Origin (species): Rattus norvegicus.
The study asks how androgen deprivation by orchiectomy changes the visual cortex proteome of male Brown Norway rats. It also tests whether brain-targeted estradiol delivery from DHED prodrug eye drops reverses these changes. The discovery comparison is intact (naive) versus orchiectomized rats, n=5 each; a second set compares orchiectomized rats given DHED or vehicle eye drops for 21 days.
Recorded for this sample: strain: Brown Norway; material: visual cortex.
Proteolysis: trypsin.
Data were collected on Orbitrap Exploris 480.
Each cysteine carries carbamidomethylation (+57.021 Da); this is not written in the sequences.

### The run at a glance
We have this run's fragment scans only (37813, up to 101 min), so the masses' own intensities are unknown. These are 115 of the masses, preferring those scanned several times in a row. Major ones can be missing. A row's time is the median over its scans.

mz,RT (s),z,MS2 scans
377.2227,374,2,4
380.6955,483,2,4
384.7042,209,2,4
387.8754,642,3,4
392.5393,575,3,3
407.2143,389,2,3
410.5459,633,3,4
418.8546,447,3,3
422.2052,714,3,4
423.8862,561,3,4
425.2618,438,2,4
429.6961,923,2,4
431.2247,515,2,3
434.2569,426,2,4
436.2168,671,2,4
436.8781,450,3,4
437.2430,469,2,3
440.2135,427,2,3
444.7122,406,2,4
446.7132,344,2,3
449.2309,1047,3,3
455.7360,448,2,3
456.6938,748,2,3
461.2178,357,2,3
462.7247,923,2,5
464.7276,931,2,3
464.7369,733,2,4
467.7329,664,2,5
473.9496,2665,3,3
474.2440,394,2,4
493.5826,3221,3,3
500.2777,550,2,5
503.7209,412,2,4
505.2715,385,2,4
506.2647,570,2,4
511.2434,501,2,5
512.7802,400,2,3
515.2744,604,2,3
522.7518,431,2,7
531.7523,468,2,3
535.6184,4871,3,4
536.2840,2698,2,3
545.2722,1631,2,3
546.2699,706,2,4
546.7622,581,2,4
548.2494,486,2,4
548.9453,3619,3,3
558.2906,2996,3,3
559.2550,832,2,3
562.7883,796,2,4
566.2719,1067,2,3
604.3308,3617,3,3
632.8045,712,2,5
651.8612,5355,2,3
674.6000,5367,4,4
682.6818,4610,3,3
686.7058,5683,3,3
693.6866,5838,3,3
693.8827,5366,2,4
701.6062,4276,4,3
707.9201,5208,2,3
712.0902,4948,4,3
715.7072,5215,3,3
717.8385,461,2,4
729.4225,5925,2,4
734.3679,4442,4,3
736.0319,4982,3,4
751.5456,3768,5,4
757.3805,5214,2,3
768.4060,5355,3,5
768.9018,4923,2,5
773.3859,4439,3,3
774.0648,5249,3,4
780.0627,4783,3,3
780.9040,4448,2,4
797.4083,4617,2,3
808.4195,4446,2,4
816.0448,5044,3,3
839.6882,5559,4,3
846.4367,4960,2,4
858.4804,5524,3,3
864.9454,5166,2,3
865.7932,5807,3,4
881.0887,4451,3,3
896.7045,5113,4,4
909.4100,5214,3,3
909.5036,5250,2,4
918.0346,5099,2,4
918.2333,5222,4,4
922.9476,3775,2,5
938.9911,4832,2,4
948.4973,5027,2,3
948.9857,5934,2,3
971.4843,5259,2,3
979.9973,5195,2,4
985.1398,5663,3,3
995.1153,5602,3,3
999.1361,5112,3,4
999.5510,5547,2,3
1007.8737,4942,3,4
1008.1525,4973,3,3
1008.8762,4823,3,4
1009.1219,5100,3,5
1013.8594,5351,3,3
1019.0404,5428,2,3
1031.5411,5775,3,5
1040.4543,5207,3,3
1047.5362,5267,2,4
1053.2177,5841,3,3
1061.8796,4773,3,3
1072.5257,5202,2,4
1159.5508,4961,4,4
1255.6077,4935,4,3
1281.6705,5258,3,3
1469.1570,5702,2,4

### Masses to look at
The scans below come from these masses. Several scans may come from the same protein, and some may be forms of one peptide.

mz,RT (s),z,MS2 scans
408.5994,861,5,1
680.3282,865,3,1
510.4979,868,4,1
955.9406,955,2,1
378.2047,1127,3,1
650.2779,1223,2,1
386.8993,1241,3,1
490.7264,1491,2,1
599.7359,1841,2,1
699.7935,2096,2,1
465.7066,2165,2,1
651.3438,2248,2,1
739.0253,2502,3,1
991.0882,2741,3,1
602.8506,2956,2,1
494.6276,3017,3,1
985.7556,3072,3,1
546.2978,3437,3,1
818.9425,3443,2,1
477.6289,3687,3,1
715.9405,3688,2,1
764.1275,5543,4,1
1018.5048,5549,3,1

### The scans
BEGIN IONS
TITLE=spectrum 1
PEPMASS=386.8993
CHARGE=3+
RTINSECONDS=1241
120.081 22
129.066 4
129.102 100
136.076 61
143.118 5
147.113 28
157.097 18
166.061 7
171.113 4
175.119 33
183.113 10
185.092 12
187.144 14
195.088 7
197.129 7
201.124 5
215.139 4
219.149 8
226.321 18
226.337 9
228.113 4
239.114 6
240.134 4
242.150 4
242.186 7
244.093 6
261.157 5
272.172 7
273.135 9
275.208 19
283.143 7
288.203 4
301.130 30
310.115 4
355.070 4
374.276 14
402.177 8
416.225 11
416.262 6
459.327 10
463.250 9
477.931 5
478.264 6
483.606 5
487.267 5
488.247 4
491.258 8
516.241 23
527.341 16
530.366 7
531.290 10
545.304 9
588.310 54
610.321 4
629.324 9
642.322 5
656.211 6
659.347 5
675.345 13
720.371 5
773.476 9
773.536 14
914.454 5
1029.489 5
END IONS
Annotation:
  129.102 y1-H2O
  147.113 y1
  275.208 y2
  459.327 y4
  488.247 a4
  516.241 b4
  530.366 y5
  629.324 b5
Best match: TREQ[Deamidated]LAALKK
Confidence: 80%
Other contenders: anything else (confidence 20%)
From: ATPase inhibitor, mitochondrial (Atp5if1, Q03344), if the peptide is right

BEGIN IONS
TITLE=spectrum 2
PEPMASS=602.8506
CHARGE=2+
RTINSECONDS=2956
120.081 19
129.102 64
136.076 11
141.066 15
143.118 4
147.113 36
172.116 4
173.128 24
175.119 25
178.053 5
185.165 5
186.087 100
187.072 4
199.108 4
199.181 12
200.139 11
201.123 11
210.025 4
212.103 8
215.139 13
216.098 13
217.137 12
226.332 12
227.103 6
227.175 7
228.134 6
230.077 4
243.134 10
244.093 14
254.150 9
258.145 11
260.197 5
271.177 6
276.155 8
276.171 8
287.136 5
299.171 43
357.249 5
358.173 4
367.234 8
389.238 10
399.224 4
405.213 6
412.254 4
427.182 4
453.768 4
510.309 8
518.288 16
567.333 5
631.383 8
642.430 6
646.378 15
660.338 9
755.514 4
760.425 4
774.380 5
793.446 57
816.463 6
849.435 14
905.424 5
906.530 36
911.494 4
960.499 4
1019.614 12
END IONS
Annotation:
  120.081 imm(F)
  129.102 y1-H2O
  147.113 y1
  186.087 b2
  199.181 LI-CO internal
  200.139 NL-CO internal
  215.139 EI-CO internal
  227.175 LI internal
  228.134 NL internal
  243.134 EI internal
  258.145 y2-H2O
  271.177 a3
  276.155 y2
  276.171 FK internal
  299.171 b3
  389.238 y3
  405.213 FKE internal
  412.254 b4
  453.768 y7^2
  510.309 y8^2
  567.333 y9^2
  646.378 y5
  793.446 y6
  816.463 b7
  906.530 y7
  1019.614 y8
Best match: ANLIFKEIEK
Confidence: 99%
Other contenders: none found
From: Sterol carrier protein 2 (Scp2, P11915)

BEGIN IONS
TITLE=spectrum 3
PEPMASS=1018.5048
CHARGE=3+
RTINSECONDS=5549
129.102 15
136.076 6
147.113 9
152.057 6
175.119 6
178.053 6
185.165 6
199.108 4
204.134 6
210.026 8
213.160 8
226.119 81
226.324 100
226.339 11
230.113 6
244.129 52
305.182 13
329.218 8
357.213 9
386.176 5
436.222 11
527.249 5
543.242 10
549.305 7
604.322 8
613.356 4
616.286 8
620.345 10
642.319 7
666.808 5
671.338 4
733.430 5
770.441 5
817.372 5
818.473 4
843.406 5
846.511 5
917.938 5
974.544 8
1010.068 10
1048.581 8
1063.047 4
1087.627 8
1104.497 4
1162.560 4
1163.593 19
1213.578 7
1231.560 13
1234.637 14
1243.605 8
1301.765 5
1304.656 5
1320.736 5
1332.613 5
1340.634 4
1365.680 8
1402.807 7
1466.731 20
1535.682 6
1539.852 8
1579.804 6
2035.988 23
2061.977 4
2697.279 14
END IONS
Annotation:
  129.102 y1-H2O
  147.113 y1
  185.165 VL-CO internal
  204.134 y2
  213.160 VL internal
  226.119 b3-H2O
  244.129 b3
  305.182 y3
  329.218 a4
  357.213 b4
  436.222 y4
  543.242 PDSDK internal
  549.305 y5
  620.345 y6
  671.338 PDSDKK internal
  733.430 y7
  846.511 y8
  1048.581 y10
  1104.497 b21^2
  1163.593 y11
  1234.637 y12
  1340.634 y25-NH3^2
  1365.680 y13
  1466.731 y14
  1579.804 y15
  2697.279 y25
Best match: GSVLPDSDKKADCTITMADSDLLALMTGK
Confidence: 90%
Other contenders: none found
From: Sterol carrier protein 2 (Scp2, P11915)

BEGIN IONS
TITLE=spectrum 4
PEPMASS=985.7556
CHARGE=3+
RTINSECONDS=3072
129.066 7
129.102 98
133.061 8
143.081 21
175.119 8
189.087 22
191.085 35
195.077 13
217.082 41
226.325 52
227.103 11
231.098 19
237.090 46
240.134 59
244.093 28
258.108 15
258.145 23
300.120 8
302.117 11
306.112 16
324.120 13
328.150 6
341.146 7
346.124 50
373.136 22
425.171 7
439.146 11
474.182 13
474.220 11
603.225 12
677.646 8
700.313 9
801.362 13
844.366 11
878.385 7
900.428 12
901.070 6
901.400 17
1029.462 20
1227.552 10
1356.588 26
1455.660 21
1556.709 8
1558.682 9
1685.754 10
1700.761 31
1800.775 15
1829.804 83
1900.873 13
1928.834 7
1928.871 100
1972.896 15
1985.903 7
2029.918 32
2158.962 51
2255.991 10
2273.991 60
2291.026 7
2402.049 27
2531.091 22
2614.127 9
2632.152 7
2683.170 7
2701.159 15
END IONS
Annotation:
  143.081 AA internal
  189.087 a2
  217.082 b2
  227.103 PE internal
  231.098 ET internal
  237.090 y2
  240.134 EK-H2O internal
  244.093 DQ internal
  258.108 QE internal
  258.145 EK internal
  306.112 y3-H2O
  324.120 y3
  328.150 PET internal
  346.124 b3
  373.136 EDQ internal
  425.171 y4
  474.182 TEDQ internal
  474.220 b4
  700.313 b6
  801.362 b7
  900.428 b8
  1558.682 b13
  1700.761 b15
  1829.804 b16
  1900.873 a17
  1928.871 b17
  2029.918 b18
  2158.962 b19
  2255.991 b20-H2O
  2273.991 b20
  2402.049 b21
  2531.091 b22
  2614.127 b23-H2O
  2632.152 b23
  2701.159 b24-H2O
Best match: SEEKPETVEEEDRAAEVTEDQETSMS
Confidence: 99%
Other contenders: none found
From: Caytaxin (Atcay, Q1M168)

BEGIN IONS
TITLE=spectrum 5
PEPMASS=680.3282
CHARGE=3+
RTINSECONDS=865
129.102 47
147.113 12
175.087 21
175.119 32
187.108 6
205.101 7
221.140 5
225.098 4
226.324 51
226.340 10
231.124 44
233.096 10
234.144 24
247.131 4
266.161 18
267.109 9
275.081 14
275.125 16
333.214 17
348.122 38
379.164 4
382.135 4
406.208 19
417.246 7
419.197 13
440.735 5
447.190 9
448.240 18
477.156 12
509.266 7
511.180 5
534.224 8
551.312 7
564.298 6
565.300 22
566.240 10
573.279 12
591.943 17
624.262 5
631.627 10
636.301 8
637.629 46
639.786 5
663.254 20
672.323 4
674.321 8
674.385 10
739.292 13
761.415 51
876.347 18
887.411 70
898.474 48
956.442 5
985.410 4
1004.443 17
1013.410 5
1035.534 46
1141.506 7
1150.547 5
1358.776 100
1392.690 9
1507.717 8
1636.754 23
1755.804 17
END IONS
Annotation:
  175.119 y1
  266.161 b2
  382.135 HED internal
  417.246 y3
  440.735 y7-H2O^2
  509.266 y8-H2O^2
  511.180 HEDE internal
  591.943 y14^3
  637.629 y15^3
  639.786 b10^2
  674.321 parent-H2O^3
  674.385 y5
  761.415 y6
  887.411 y14^2
  898.474 y7
  1004.443 b8
  1035.534 y8
  1141.506 b9
  1392.690 y11
  1507.717 y12
  1636.754 y13
  1755.804 y14-H2O
Best match: KHHEDEIDHHSKEIER
Confidence: 99%
Other contenders: none found
From: ATPase inhibitor, mitochondrial (Atp5if1, Q03344)

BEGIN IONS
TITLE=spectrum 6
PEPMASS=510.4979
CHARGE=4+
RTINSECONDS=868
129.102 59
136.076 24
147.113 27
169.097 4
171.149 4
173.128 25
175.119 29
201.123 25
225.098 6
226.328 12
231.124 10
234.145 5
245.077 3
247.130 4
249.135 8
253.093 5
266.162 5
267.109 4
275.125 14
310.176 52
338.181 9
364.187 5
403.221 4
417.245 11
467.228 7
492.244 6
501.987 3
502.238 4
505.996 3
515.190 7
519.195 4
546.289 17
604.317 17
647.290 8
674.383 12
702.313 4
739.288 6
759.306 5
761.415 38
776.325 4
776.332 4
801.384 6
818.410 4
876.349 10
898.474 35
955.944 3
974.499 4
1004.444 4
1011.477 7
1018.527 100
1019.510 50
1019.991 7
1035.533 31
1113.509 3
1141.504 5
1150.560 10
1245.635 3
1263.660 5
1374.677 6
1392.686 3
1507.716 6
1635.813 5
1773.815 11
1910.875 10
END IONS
The same neutral mass as scan 5, in a different charge state and at about the same time. Shared peaks include scan 5's y1, y3, y5, y6, y7, y8, y11 and y12.
Annotation:
  175.119 y1
  225.098 HS internal
  245.077 ED internal
  247.130 HH-CO internal
  249.135 b2-NH3
  253.093 DH internal
  266.162 b2
  267.109 HE internal
  275.125 HH internal
  403.221 b3
  417.245 y3
  505.996 parent-H2O^4
  519.195 HHED internal
  546.289 y4
  647.290 b5
  674.383 y5
  759.306 b6-NH3
  761.415 y6
  776.332 b6
  898.474 y7
  955.944 y15^2
  1004.444 b8
  1019.991 parent^2
  1035.533 y8
  1113.509 a9
  1141.504 b9
  1150.560 y9
  1245.635 y10-H2O
  1374.677 y11-H2O
  1392.686 y11
  1507.716 y12
  1773.815 y14
  1910.875 y15
Best match: KHHEDEIDHHSKEIER
Confidence: 99%
Other contenders: none found
From: ATPase inhibitor, mitochondrial (Atp5if1, Q03344)

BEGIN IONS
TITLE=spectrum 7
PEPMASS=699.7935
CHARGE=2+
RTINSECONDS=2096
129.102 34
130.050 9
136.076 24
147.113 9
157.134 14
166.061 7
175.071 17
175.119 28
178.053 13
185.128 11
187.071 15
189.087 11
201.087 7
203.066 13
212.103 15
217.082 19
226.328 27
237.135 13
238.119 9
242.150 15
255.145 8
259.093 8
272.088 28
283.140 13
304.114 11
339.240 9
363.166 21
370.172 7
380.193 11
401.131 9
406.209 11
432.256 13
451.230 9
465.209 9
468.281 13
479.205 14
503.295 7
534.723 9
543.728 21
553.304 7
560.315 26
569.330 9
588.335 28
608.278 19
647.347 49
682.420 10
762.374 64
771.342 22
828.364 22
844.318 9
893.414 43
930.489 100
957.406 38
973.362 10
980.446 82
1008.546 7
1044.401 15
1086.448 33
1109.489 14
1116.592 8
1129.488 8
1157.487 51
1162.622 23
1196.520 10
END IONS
Annotation:
  175.071 a2
  175.119 y1
  203.066 b2
  272.088 b3-H2O
  304.114 SSE internal
  401.131 b4-H2O
  432.256 y4
  503.295 y5
  560.315 y6
  647.347 y7
  762.374 y8
  893.414 y9
  980.446 y10
  1109.489 y11
  1196.520 y12
Best match: DSSESMDSGAGSIR
Confidence: 99%
Other contenders: none found
From: ATPase inhibitor, mitochondrial (Atp5if1, Q03344)

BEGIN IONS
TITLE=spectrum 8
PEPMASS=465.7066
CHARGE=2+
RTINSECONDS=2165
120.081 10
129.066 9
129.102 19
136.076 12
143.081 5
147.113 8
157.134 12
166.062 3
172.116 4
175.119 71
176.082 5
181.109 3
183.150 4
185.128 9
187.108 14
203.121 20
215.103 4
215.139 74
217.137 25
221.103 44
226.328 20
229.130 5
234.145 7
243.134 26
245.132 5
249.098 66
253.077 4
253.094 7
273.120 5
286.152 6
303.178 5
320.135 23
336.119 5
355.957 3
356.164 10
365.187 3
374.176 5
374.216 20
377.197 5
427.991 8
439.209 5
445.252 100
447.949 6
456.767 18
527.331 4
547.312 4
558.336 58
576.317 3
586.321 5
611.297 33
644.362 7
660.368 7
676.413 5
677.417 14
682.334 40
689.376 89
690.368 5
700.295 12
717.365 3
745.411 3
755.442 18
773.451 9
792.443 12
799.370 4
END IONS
Annotation:
  129.102 y1-H2O
  136.076 imm(Y)
  147.113 y1
  203.121 a2
  234.145 y2
  365.187 y3
  700.295 y6
  799.370 y7
Best match: MVGYDMSK
Confidence: 90%
Other contenders: none found
From: Sterol carrier protein 2 (Scp2, P11915)
Probable second peptide in the scan: EIMIAAQR (2+), giving y1 175.119, b2 243.134, y2 303.178, b3 374.176, y3 374.216, y4 445.252, y5 558.336, y6 689.376

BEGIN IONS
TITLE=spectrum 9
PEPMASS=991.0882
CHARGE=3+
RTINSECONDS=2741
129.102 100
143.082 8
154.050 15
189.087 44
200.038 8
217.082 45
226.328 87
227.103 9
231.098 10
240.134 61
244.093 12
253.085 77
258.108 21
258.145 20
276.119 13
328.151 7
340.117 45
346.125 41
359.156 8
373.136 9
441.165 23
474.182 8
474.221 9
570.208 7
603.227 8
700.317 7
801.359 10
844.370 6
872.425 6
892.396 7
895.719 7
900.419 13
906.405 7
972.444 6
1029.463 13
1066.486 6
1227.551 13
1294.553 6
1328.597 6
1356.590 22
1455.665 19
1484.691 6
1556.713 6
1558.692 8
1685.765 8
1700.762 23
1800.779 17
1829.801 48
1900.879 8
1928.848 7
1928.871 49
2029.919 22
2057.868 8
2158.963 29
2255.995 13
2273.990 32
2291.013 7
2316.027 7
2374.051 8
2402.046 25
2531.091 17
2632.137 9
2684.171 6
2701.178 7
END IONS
Against scan 4, this peptide measures about 16.00 Da heavier. Shared peaks include that scan's b16, b17, b18, b19, b20, b21, b22 and b23. Moved by the same mass: scan 4's y2 to 253.085, y3 to 340.117, y4 to 441.165.
Annotation:
  143.082 AA internal
  189.087 a2
  217.082 b2
  227.103 PE internal
  231.098 ET internal
  240.134 EK-H2O internal
  244.093 DQ internal
  253.085 y2
  258.108 QE internal
  258.145 EK internal
  276.119 y3-CH4SO
  328.151 PET internal
  340.117 y3
  346.125 b3
  359.156 QET internal
  373.136 EDQ internal
  441.165 y4
  474.182 TEDQ internal
  474.221 b4
  570.208 y5
  700.317 b6
  801.359 b7
  906.405 b16-H2O^2
  1558.692 b13
  1700.762 b15
  1829.801 b16
  1900.879 a17
  1928.871 b17
  2029.919 b18
  2158.963 b19
  2255.995 b20-H2O
  2273.990 b20
  2374.051 a21
  2402.046 b21
  2531.091 b22
  2632.137 b23
  2701.178 b24-H2O
Best match: SEEKPETVEEEDRAAEVTEDQETSM[Oxidation]S
Confidence: 99%
Other contenders: none found
From: Caytaxin (Atcay, Q1M168)

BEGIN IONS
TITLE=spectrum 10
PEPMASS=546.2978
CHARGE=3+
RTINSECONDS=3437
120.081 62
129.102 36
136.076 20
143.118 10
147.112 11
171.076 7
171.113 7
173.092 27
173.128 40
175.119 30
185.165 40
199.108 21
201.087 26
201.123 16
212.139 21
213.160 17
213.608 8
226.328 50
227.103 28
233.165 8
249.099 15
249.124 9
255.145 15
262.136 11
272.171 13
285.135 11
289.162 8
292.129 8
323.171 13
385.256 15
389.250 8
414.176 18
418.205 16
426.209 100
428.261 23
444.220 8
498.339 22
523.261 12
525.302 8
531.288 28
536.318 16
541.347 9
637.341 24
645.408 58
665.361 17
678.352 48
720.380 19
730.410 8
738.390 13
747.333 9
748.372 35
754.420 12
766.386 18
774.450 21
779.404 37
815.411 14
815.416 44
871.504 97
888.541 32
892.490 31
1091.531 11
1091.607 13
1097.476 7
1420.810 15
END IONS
Annotation:
  120.081 imm(F)
  175.119 y1
  213.608 b4-H2O^2
  255.145 y2-NH3
  262.136 b5-H2O^2
  272.171 y2
  323.171 PPQ internal
  385.256 y3
  426.209 b4-H2O
  444.220 b4
  498.339 y4
  523.261 b5-H2O
  645.408 y5
  738.390 a7
  748.372 b7-H2O
  754.420 y13^2
  766.386 b7
  774.450 y6
  871.504 y7
  1420.810 y12
Best match: ESARPPQPEFLLPR
Confidence: 99%
Other contenders: none found
From: Caytaxin (Atcay, Q1M168)

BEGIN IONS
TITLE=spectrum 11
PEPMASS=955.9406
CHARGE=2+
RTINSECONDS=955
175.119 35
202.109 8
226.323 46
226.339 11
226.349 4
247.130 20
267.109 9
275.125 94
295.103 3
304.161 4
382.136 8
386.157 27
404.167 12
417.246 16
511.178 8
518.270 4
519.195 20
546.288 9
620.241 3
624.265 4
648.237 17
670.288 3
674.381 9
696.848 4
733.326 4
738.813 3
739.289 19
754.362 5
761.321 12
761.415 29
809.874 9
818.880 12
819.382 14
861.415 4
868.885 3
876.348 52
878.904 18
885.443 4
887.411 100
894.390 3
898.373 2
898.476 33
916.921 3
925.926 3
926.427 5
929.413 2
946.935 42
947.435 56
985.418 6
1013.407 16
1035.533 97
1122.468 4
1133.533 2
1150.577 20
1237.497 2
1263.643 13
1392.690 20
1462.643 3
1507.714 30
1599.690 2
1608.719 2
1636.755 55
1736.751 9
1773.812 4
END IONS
Relative to scan 6, the neutral mass is about 128.10 Da lighter. The peaks in common include scan 6's y4, y5, y6, y7, y8, y11, y12 and y14. Shifted by that mass: that scan's b3 to 275.125 (b2 here), b5 to 519.195 (b4 here), b6 to 648.237 (b5 here), b8 to 876.348 (b7 here), b9 to 1013.407 (b8 here).
Annotation:
  175.119 y1
  247.130 a2
  267.109 HE internal
  275.125 b2
  304.161 y2
  382.136 HED internal
  386.157 b3-H2O
  404.167 b3
  417.246 y3
  511.178 HEDE internal
  518.270 y8^2
  519.195 b4
  546.288 y4
  620.241 a5
  648.237 b5
  674.381 y5
  696.848 y11^2
  733.326 a6
  738.813 b12-H2O^2
  754.362 y12^2
  761.321 b6
  761.415 y6
  809.874 y13-H2O^2
  818.880 y13^2
  819.382 y13^2 13C
  868.885 b14^2
  876.348 b7
  878.904 y14-NH3^2
  887.411 y14^2
  898.476 y7
  946.935 parent-H2O^2
  947.435 parent-NH3^2
  985.418 a8
  1013.407 b8
  1035.533 y8
  1133.533 y9-NH3
  1237.497 b10
  1263.643 y10
  1392.690 y11
  1507.714 y12
  1636.755 y13
  1736.751 b14
  1773.812 y14
Best match: HHEDEIDHHSKEIER
Confidence: 99%
Other contenders: none found
From: ATPase inhibitor, mitochondrial (Atp5if1, Q03344)

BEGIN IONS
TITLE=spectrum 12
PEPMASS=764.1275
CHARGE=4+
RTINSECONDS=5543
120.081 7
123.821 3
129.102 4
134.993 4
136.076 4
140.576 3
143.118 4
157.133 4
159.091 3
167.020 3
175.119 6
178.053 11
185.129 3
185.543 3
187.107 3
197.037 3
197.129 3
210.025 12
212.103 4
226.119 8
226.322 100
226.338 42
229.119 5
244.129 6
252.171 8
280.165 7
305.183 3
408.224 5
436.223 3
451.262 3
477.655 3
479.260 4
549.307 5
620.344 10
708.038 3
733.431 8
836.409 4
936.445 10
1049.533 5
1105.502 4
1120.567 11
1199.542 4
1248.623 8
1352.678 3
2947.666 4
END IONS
Same neutral mass as scan 3, in a different charge state and at about the same time. Recurring here: scan 3's b3, y3, y4, y5, y6 and y7.
Annotation:
  129.102 y1-H2O
  187.107 y2-NH3
  226.119 b3-H2O
  244.129 b3
  305.183 y3
  436.223 y4
  549.307 y5
  620.344 y6
  733.431 y7
Best match: GSVLPDSDKKADCTITMADSDLLALMTGK
Confidence: 60%
Other contenders: anything else (confidence 40%)
From: Sterol carrier protein 2 (Scp2, P11915), if the peptide is right

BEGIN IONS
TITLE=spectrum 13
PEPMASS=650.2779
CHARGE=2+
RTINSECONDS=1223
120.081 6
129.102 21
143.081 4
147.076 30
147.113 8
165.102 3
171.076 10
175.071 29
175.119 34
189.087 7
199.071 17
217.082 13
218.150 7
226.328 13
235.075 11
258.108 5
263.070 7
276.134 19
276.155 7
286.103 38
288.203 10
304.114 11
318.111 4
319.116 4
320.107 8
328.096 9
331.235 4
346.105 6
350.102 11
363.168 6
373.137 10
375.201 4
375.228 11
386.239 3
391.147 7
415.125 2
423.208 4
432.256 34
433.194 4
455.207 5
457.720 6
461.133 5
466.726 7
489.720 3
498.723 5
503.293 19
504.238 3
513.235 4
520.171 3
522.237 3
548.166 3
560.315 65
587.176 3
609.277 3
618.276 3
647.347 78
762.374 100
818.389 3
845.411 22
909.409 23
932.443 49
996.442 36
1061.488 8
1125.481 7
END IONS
Against scan 7, the neutral mass is about 99.03 Da lighter. Shared peaks include scan 7's y1, y4, y5, y6, y7 and y8.
Annotation:
  147.076 a2
  175.071 b2
  175.119 y1
  189.087 SE-CO internal
  199.071 SE-H2O internal
  217.082 SE internal
  235.075 SM[Oxidation] internal
  263.070 M[Oxidation]D internal
  286.103 b3-H2O
  288.203 y2
  304.114 b3
  350.102 SM[Oxidation]D internal
  373.137 b4-H2O
  391.147 b4
  423.208 y9-CH4SO^2
  432.256 y4
  455.207 y9^2
  466.726 y10-CH4SO^2
  489.720 y10-H2O^2
  498.723 y10^2
  503.293 y5
  520.171 b5-H2O
  560.315 y6
  618.276 parent-CH4SO^2
  647.347 y7
  762.374 y8
  845.411 y9-CH4SO
  909.409 y9
  932.443 y10-CH4SO
  996.442 y10
  1061.488 y11-CH4SO
  1125.481 y11
Best match: SSESM[Oxidation]DSGAGSIR
Confidence: 99%
Other contenders: none found
From: ATPase inhibitor, mitochondrial (Atp5if1, Q03344)

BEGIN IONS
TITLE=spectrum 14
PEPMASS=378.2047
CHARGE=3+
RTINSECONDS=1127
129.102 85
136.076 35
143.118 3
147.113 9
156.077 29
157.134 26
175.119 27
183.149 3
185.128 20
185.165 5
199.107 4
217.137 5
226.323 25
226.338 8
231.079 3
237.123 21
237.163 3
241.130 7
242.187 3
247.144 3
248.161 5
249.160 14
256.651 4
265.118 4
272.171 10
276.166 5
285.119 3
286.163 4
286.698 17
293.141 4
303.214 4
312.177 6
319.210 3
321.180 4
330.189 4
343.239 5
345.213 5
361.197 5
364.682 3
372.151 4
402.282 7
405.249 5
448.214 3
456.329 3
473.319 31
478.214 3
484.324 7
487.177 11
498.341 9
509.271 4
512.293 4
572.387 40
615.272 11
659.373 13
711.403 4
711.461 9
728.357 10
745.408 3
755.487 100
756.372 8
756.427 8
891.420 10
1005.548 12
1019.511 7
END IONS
Annotation:
  136.076 imm(Y)
  156.077 y1
  242.187 b2
  285.119 y2
  364.682 y6^2
  372.151 y3
  405.249 b3
  487.177 y4
  615.272 y5
  728.357 y6
  891.420 y7
  1019.511 y8
Best match: IKYLKN[Deamidated]SEH
Confidence: 99%
Other contenders: none found
From: ATPase inhibitor, mitochondrial (Atp5if1, Q03344)

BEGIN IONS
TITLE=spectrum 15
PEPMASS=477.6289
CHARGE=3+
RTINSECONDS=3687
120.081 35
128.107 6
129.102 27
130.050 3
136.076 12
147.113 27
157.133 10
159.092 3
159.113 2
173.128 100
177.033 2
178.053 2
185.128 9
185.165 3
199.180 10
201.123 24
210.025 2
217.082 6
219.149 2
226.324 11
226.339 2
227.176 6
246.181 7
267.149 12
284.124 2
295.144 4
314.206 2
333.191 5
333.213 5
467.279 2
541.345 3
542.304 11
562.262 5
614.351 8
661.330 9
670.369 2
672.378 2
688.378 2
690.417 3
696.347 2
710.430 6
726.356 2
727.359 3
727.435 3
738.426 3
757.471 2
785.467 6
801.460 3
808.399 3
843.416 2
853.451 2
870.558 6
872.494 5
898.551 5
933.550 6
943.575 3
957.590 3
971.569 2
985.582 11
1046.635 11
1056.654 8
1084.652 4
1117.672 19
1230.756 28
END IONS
Annotation:
  120.081 imm(F)
  129.102 y1-H2O
  147.113 y1
  157.133 LA-CO internal
  173.128 a2
  185.128 LA internal
  201.123 b2
  246.181 y2
  314.206 b3
  333.213 y3
  467.279 y8^2
  690.417 y6
  933.550 y8
  957.590 a9
  985.582 b9
  1046.635 y9
  1117.672 y10
  1230.756 y11
Best match: TVLAISRPFISVK
Confidence: 99%
Other contenders: none found
From: Caytaxin (Atcay, Q1M168)

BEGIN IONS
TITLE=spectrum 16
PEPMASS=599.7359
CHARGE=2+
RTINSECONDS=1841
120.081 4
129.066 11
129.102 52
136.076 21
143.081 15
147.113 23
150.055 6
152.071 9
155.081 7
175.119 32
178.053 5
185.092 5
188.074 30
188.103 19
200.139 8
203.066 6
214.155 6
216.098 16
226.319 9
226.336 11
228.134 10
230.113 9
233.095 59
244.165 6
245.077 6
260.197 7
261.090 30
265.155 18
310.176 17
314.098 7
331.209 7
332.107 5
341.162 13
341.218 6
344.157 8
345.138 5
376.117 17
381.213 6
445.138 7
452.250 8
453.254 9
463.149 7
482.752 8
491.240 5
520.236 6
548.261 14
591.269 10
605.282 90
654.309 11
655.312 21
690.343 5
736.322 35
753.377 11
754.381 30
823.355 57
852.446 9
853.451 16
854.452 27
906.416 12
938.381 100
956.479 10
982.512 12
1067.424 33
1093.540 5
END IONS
Annotation:
  175.119 y1
  203.066 DS internal
  233.095 a2
  245.077 ED internal
  261.090 b2
  314.098 EDS-H2O internal
  331.209 y3
  332.107 EDS internal
  376.117 b3
  445.138 b4-H2O
  463.149 b4
  491.240 y4
  548.261 y5
  605.282 y6
  736.322 y7
  823.355 y8
  938.381 y9
  1067.424 y10
Best match: MEDSMGGCGVR
Confidence: 99%
Other contenders: none found
From: Intracellular hyaluronan-binding protein 4 (Habp4, A1L1K8)
Probable second peptide in the scan: NTQVVSDAAYK (2+), giving y1 147.113, b2 216.098, y2 310.176, b3 344.157, y3 381.213, y4 452.250, y6 654.309, y7 753.377, y8 852.446

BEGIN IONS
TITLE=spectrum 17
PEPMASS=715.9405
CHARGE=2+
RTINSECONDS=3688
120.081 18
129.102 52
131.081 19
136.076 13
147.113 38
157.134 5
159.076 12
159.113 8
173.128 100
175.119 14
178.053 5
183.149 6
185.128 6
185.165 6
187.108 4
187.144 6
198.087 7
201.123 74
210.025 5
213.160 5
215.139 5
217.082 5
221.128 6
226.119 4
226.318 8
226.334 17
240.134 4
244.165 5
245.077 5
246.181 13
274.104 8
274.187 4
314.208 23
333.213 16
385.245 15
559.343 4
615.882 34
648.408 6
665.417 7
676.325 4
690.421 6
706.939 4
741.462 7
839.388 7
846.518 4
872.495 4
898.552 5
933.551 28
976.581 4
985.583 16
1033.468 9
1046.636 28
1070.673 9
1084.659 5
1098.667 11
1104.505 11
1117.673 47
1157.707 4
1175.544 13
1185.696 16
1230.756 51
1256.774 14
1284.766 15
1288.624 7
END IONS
Same neutral mass as scan 15, at another charge and at about the same time. The peaks in common include scan 15's y1, y2, y3, y6, y8, y9, y10 and y11.
Annotation:
  120.081 imm(F)
  129.102 y1-H2O
  147.113 y1
  157.134 LA-CO internal
  159.113 SV-CO internal
  173.128 a2
  185.128 LA internal
  185.165 VL-CO internal
  187.108 SV internal
  201.123 b2
  213.160 VL internal
  246.181 y2
  314.208 b3
  333.213 y3
  385.245 b4
  559.343 y10^2
  615.882 y11^2
  665.417 y12^2
  690.421 y6
  706.939 parent-H2O^2
  741.462 b7
  846.518 y7
  933.551 y8
  985.583 b9
  1046.636 y9
  1070.673 a10
  1098.667 b10
  1117.673 y10
  1157.707 a11
  1185.696 b11
  1230.756 y11
  1256.774 a12
  1284.766 b12
Best match: TVLAISRPFISVK
Confidence: 99%
Other contenders: none found
From: Caytaxin (Atcay, Q1M168)

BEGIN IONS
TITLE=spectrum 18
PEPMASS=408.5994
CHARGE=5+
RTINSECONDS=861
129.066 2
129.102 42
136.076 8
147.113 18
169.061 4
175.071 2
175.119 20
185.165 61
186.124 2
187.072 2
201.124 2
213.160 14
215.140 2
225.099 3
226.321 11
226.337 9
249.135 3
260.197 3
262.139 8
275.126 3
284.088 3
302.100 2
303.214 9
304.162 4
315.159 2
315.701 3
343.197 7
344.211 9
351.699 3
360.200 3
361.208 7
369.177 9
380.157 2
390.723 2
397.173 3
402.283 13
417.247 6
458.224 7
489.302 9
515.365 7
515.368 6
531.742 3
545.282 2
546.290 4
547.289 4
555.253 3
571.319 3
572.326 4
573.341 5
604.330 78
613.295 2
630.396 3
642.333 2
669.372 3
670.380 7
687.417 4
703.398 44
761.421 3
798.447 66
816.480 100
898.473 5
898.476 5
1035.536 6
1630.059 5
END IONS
Same neutral mass as scan 6, in a different charge state and at about the same time. The peaks in common include scan 6's y1, y3, y4, y6, y7 and y8.
Annotation:
  175.119 y1
  249.135 b2-NH3
  304.162 y2
  380.157 b6-NH3^2
  417.247 y3
  546.290 y4
  761.421 y6
  898.473 y7
  1035.536 y8
Best match: KHHEDEIDHHSKEIER
Confidence: 90%
Other contenders: none found
From: ATPase inhibitor, mitochondrial (Atp5if1, Q03344)
Probable second peptide in the scan: EGDIVKR (2+), giving b2 187.072, b3 302.100, y2 303.214, y3 402.283, y4 515.368, y5 630.396, y6 687.417

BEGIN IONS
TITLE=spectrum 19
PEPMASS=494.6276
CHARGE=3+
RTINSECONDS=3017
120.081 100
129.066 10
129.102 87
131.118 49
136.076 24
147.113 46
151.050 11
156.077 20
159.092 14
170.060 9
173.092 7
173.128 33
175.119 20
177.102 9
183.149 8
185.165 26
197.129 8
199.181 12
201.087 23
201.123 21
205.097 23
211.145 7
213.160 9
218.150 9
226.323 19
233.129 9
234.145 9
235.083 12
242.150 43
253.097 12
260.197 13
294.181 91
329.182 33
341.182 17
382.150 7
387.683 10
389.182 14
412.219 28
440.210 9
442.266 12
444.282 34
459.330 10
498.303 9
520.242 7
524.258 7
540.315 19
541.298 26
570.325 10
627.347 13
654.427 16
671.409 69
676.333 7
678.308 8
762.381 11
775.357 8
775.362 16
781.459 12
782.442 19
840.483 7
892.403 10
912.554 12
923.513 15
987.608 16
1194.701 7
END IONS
Annotation:
  242.150 b2
  260.197 y2
  329.182 b3
  442.266 b4
  459.330 y4
  570.325 b5
  671.409 y6
  781.459 y7-H2O
  782.442 y7-NH3
  912.554 y8
Best match: LQSLQLQPDKAKL
Confidence: 99%
Other contenders: none found
From: Sterol carrier protein 2 (Scp2, P11915)

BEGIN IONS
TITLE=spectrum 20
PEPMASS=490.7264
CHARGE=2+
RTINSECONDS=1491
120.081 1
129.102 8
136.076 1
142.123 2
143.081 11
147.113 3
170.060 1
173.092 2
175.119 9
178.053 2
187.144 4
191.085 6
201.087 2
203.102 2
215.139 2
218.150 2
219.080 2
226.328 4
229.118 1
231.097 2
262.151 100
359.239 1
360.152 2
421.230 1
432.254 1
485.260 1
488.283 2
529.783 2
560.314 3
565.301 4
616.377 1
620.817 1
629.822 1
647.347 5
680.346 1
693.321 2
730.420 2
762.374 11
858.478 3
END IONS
Against scan 7, the neutral mass is about 418.13 Da lighter. Shared peaks include that scan's y1, y4, y6, y7 and y8.
Annotation:
  175.119 y1
  191.085 a2
  219.080 b2
  432.254 y4
  560.314 y6
  647.347 y7
  762.374 y8
Best match: SMDSGAGSIR
Confidence: 99%
Other contenders: none found
From: ATPase inhibitor, mitochondrial (Atp5if1, Q03344)

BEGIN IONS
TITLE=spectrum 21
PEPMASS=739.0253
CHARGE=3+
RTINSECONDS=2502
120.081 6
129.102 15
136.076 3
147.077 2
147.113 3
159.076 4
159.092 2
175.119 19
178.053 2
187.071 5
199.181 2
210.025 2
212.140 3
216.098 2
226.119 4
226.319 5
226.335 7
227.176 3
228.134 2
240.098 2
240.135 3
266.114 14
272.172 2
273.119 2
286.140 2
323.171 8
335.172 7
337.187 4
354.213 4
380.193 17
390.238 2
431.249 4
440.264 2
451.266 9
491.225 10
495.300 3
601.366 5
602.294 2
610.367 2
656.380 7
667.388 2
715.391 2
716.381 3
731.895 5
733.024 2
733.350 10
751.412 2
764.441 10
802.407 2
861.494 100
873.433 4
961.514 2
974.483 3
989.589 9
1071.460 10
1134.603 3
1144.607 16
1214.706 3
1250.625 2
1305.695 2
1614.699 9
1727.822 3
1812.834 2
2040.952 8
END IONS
Annotation:
  159.092 imm(W)
  175.119 y1
  273.119 y2-NH3
  601.366 y5
  733.024 parent-H2O^3
  733.350 parent-NH3^3
  1071.460 b9
  1144.607 y10
  1614.699 b14
  1727.822 y15-NH3
  1812.834 b16
  2040.952 b18
Best match: RGEQQGWNDNRGTDVVLDR
Confidence: 90%
Other contenders: none found
From: Intracellular hyaluronan-binding protein 4 (Habp4, A1L1K8)

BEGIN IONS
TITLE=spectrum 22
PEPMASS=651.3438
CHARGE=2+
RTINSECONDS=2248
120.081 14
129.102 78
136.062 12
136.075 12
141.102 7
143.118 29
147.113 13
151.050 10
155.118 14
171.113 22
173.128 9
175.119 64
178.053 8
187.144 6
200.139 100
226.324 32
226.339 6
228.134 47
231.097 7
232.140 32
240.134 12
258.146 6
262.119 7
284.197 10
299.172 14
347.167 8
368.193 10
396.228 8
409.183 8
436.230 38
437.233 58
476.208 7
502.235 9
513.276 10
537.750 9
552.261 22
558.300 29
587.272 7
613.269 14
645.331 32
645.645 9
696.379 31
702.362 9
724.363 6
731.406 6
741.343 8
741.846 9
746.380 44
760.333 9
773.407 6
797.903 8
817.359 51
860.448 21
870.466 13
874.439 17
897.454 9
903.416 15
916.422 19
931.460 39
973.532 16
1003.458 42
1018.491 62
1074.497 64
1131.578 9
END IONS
Annotation:
  143.118 a2
  171.113 b2
  175.119 y1
  240.134 LSG-H2O internal
  258.146 LSG internal
  284.197 b3
  558.300 y5
  645.331 y6
  746.380 y7
  874.439 y8
  931.460 y9
  1018.491 y10
  1131.578 y11
Best match: GLLSGQTSPTNAR
Confidence: 99%
Other contenders: none found
From: BLOC-1-related complex subunit 5 (Borcs5, F7EXS9)

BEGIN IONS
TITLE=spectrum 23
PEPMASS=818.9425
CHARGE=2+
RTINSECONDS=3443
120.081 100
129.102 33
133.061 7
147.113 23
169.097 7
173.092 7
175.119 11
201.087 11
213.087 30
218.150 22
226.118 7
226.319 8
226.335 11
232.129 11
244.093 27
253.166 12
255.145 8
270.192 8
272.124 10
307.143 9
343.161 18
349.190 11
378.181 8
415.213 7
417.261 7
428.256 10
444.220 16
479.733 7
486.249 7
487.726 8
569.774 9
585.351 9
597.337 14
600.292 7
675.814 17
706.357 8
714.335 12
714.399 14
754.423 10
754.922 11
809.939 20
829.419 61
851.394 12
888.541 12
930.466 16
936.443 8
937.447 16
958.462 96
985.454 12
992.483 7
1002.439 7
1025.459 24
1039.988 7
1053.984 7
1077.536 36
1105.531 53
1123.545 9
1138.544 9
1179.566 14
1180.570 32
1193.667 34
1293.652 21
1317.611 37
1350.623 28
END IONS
The same neutral mass as scan 10, at another charge and at about the same time. Shared peaks include scan 10's b4, y1 and y13^2.
Annotation:
  120.081 imm(F)
  175.119 y1
  255.145 y2-NH3
  444.220 b4
  597.337 y10^2
  754.423 y13^2
  754.922 y13^2 13C
  809.939 parent-H2O^2
  992.483 b9
  1193.667 y10
Best match: ESARPPQPEFLLPR
Confidence: 90%
Other contenders: none found
From: Caytaxin (Atcay, Q1M168)
Probable second peptide in the scan: LRFPAEDEFPDLSSHNNHMAK (3+), giving y1 147.113, y2 218.150, b2 270.192, y3 349.190, b3 417.261, y4 486.249, b5 585.351, y5 600.292, y6 714.335, b6 714.399, b7 829.419, y7 851.394, b8 958.462, y9 1025.459, b9 1105.531, y10 1138.544, b11 1317.611, y12 1350.623

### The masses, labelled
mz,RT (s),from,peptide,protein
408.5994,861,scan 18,KHHEDEIDHHSKEIER,Atp5if1
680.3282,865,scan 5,KHHEDEIDHHSKEIER,Atp5if1
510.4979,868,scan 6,KHHEDEIDHHSKEIER,Atp5if1
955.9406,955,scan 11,HHEDEIDHHSKEIER,Atp5if1
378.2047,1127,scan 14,IKYLKN[Deamidated]SEH,Atp5if1
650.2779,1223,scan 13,SSESM[Oxidation]DSGAGSIR,Atp5if1
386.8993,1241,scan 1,TREQ[Deamidated]LAALKK (uncertain),"Atp5if1, if the peptide is right"
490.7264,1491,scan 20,SMDSGAGSIR,Atp5if1
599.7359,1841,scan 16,MEDSMGGCGVR,Habp4
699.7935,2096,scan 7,DSSESMDSGAGSIR,Atp5if1
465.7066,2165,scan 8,MVGYDMSK,Scp2
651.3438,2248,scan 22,GLLSGQTSPTNAR,Borcs5
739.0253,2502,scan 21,RGEQQGWNDNRGTDVVLDR,Habp4
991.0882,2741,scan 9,SEEKPETVEEEDRAAEVTEDQETSM[Oxidation]S,Atcay
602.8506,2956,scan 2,ANLIFKEIEK,Scp2
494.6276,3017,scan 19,LQSLQLQPDKAKL,Scp2
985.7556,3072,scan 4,SEEKPETVEEEDRAAEVTEDQETSMS,Atcay
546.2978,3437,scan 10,ESARPPQPEFLLPR,Atcay
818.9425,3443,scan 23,ESARPPQPEFLLPR,Atcay
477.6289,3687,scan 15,TVLAISRPFISVK,Atcay
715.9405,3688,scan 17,TVLAISRPFISVK,Atcay
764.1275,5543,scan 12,GSVLPDSDKKADCTITMADSDLLALMTGK (uncertain),"Scp2, if the peptide is right"
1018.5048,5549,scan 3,GSVLPDSDKKADCTITMADSDLLALMTGK,Scp2

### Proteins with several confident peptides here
- Scans 2, 3, 8 and 19: 4 peptides of Sterol carrier protein 2 (Scp2, P11915). These scans cover residues 275-282, 433-442, 483-511 and 535-547 of its 547 residues. Scan 12 may belong here too.
- Scans 4, 9, 10, 15, 17 and 23: 3 peptides of Caytaxin (Atcay, Q1M168). These scans cover residues 279-291 and 333-372 of its 372 residues.
- Scans 5, 6, 7, 11, 13, 14, 18 and 20: 6 peptides of ATPase inhibitor, mitochondrial (Atp5if1, Q03344). These scans cover residues 28-41, 72-87 and 99-107 of its 107 residues. Scan 1 may belong here too.
- Scans 16 and 21: 2 peptides of Intracellular hyaluronan-binding protein 4 (Habp4, A1L1K8). These scans cover residues 123-141 and 227-237 of its 411 residues.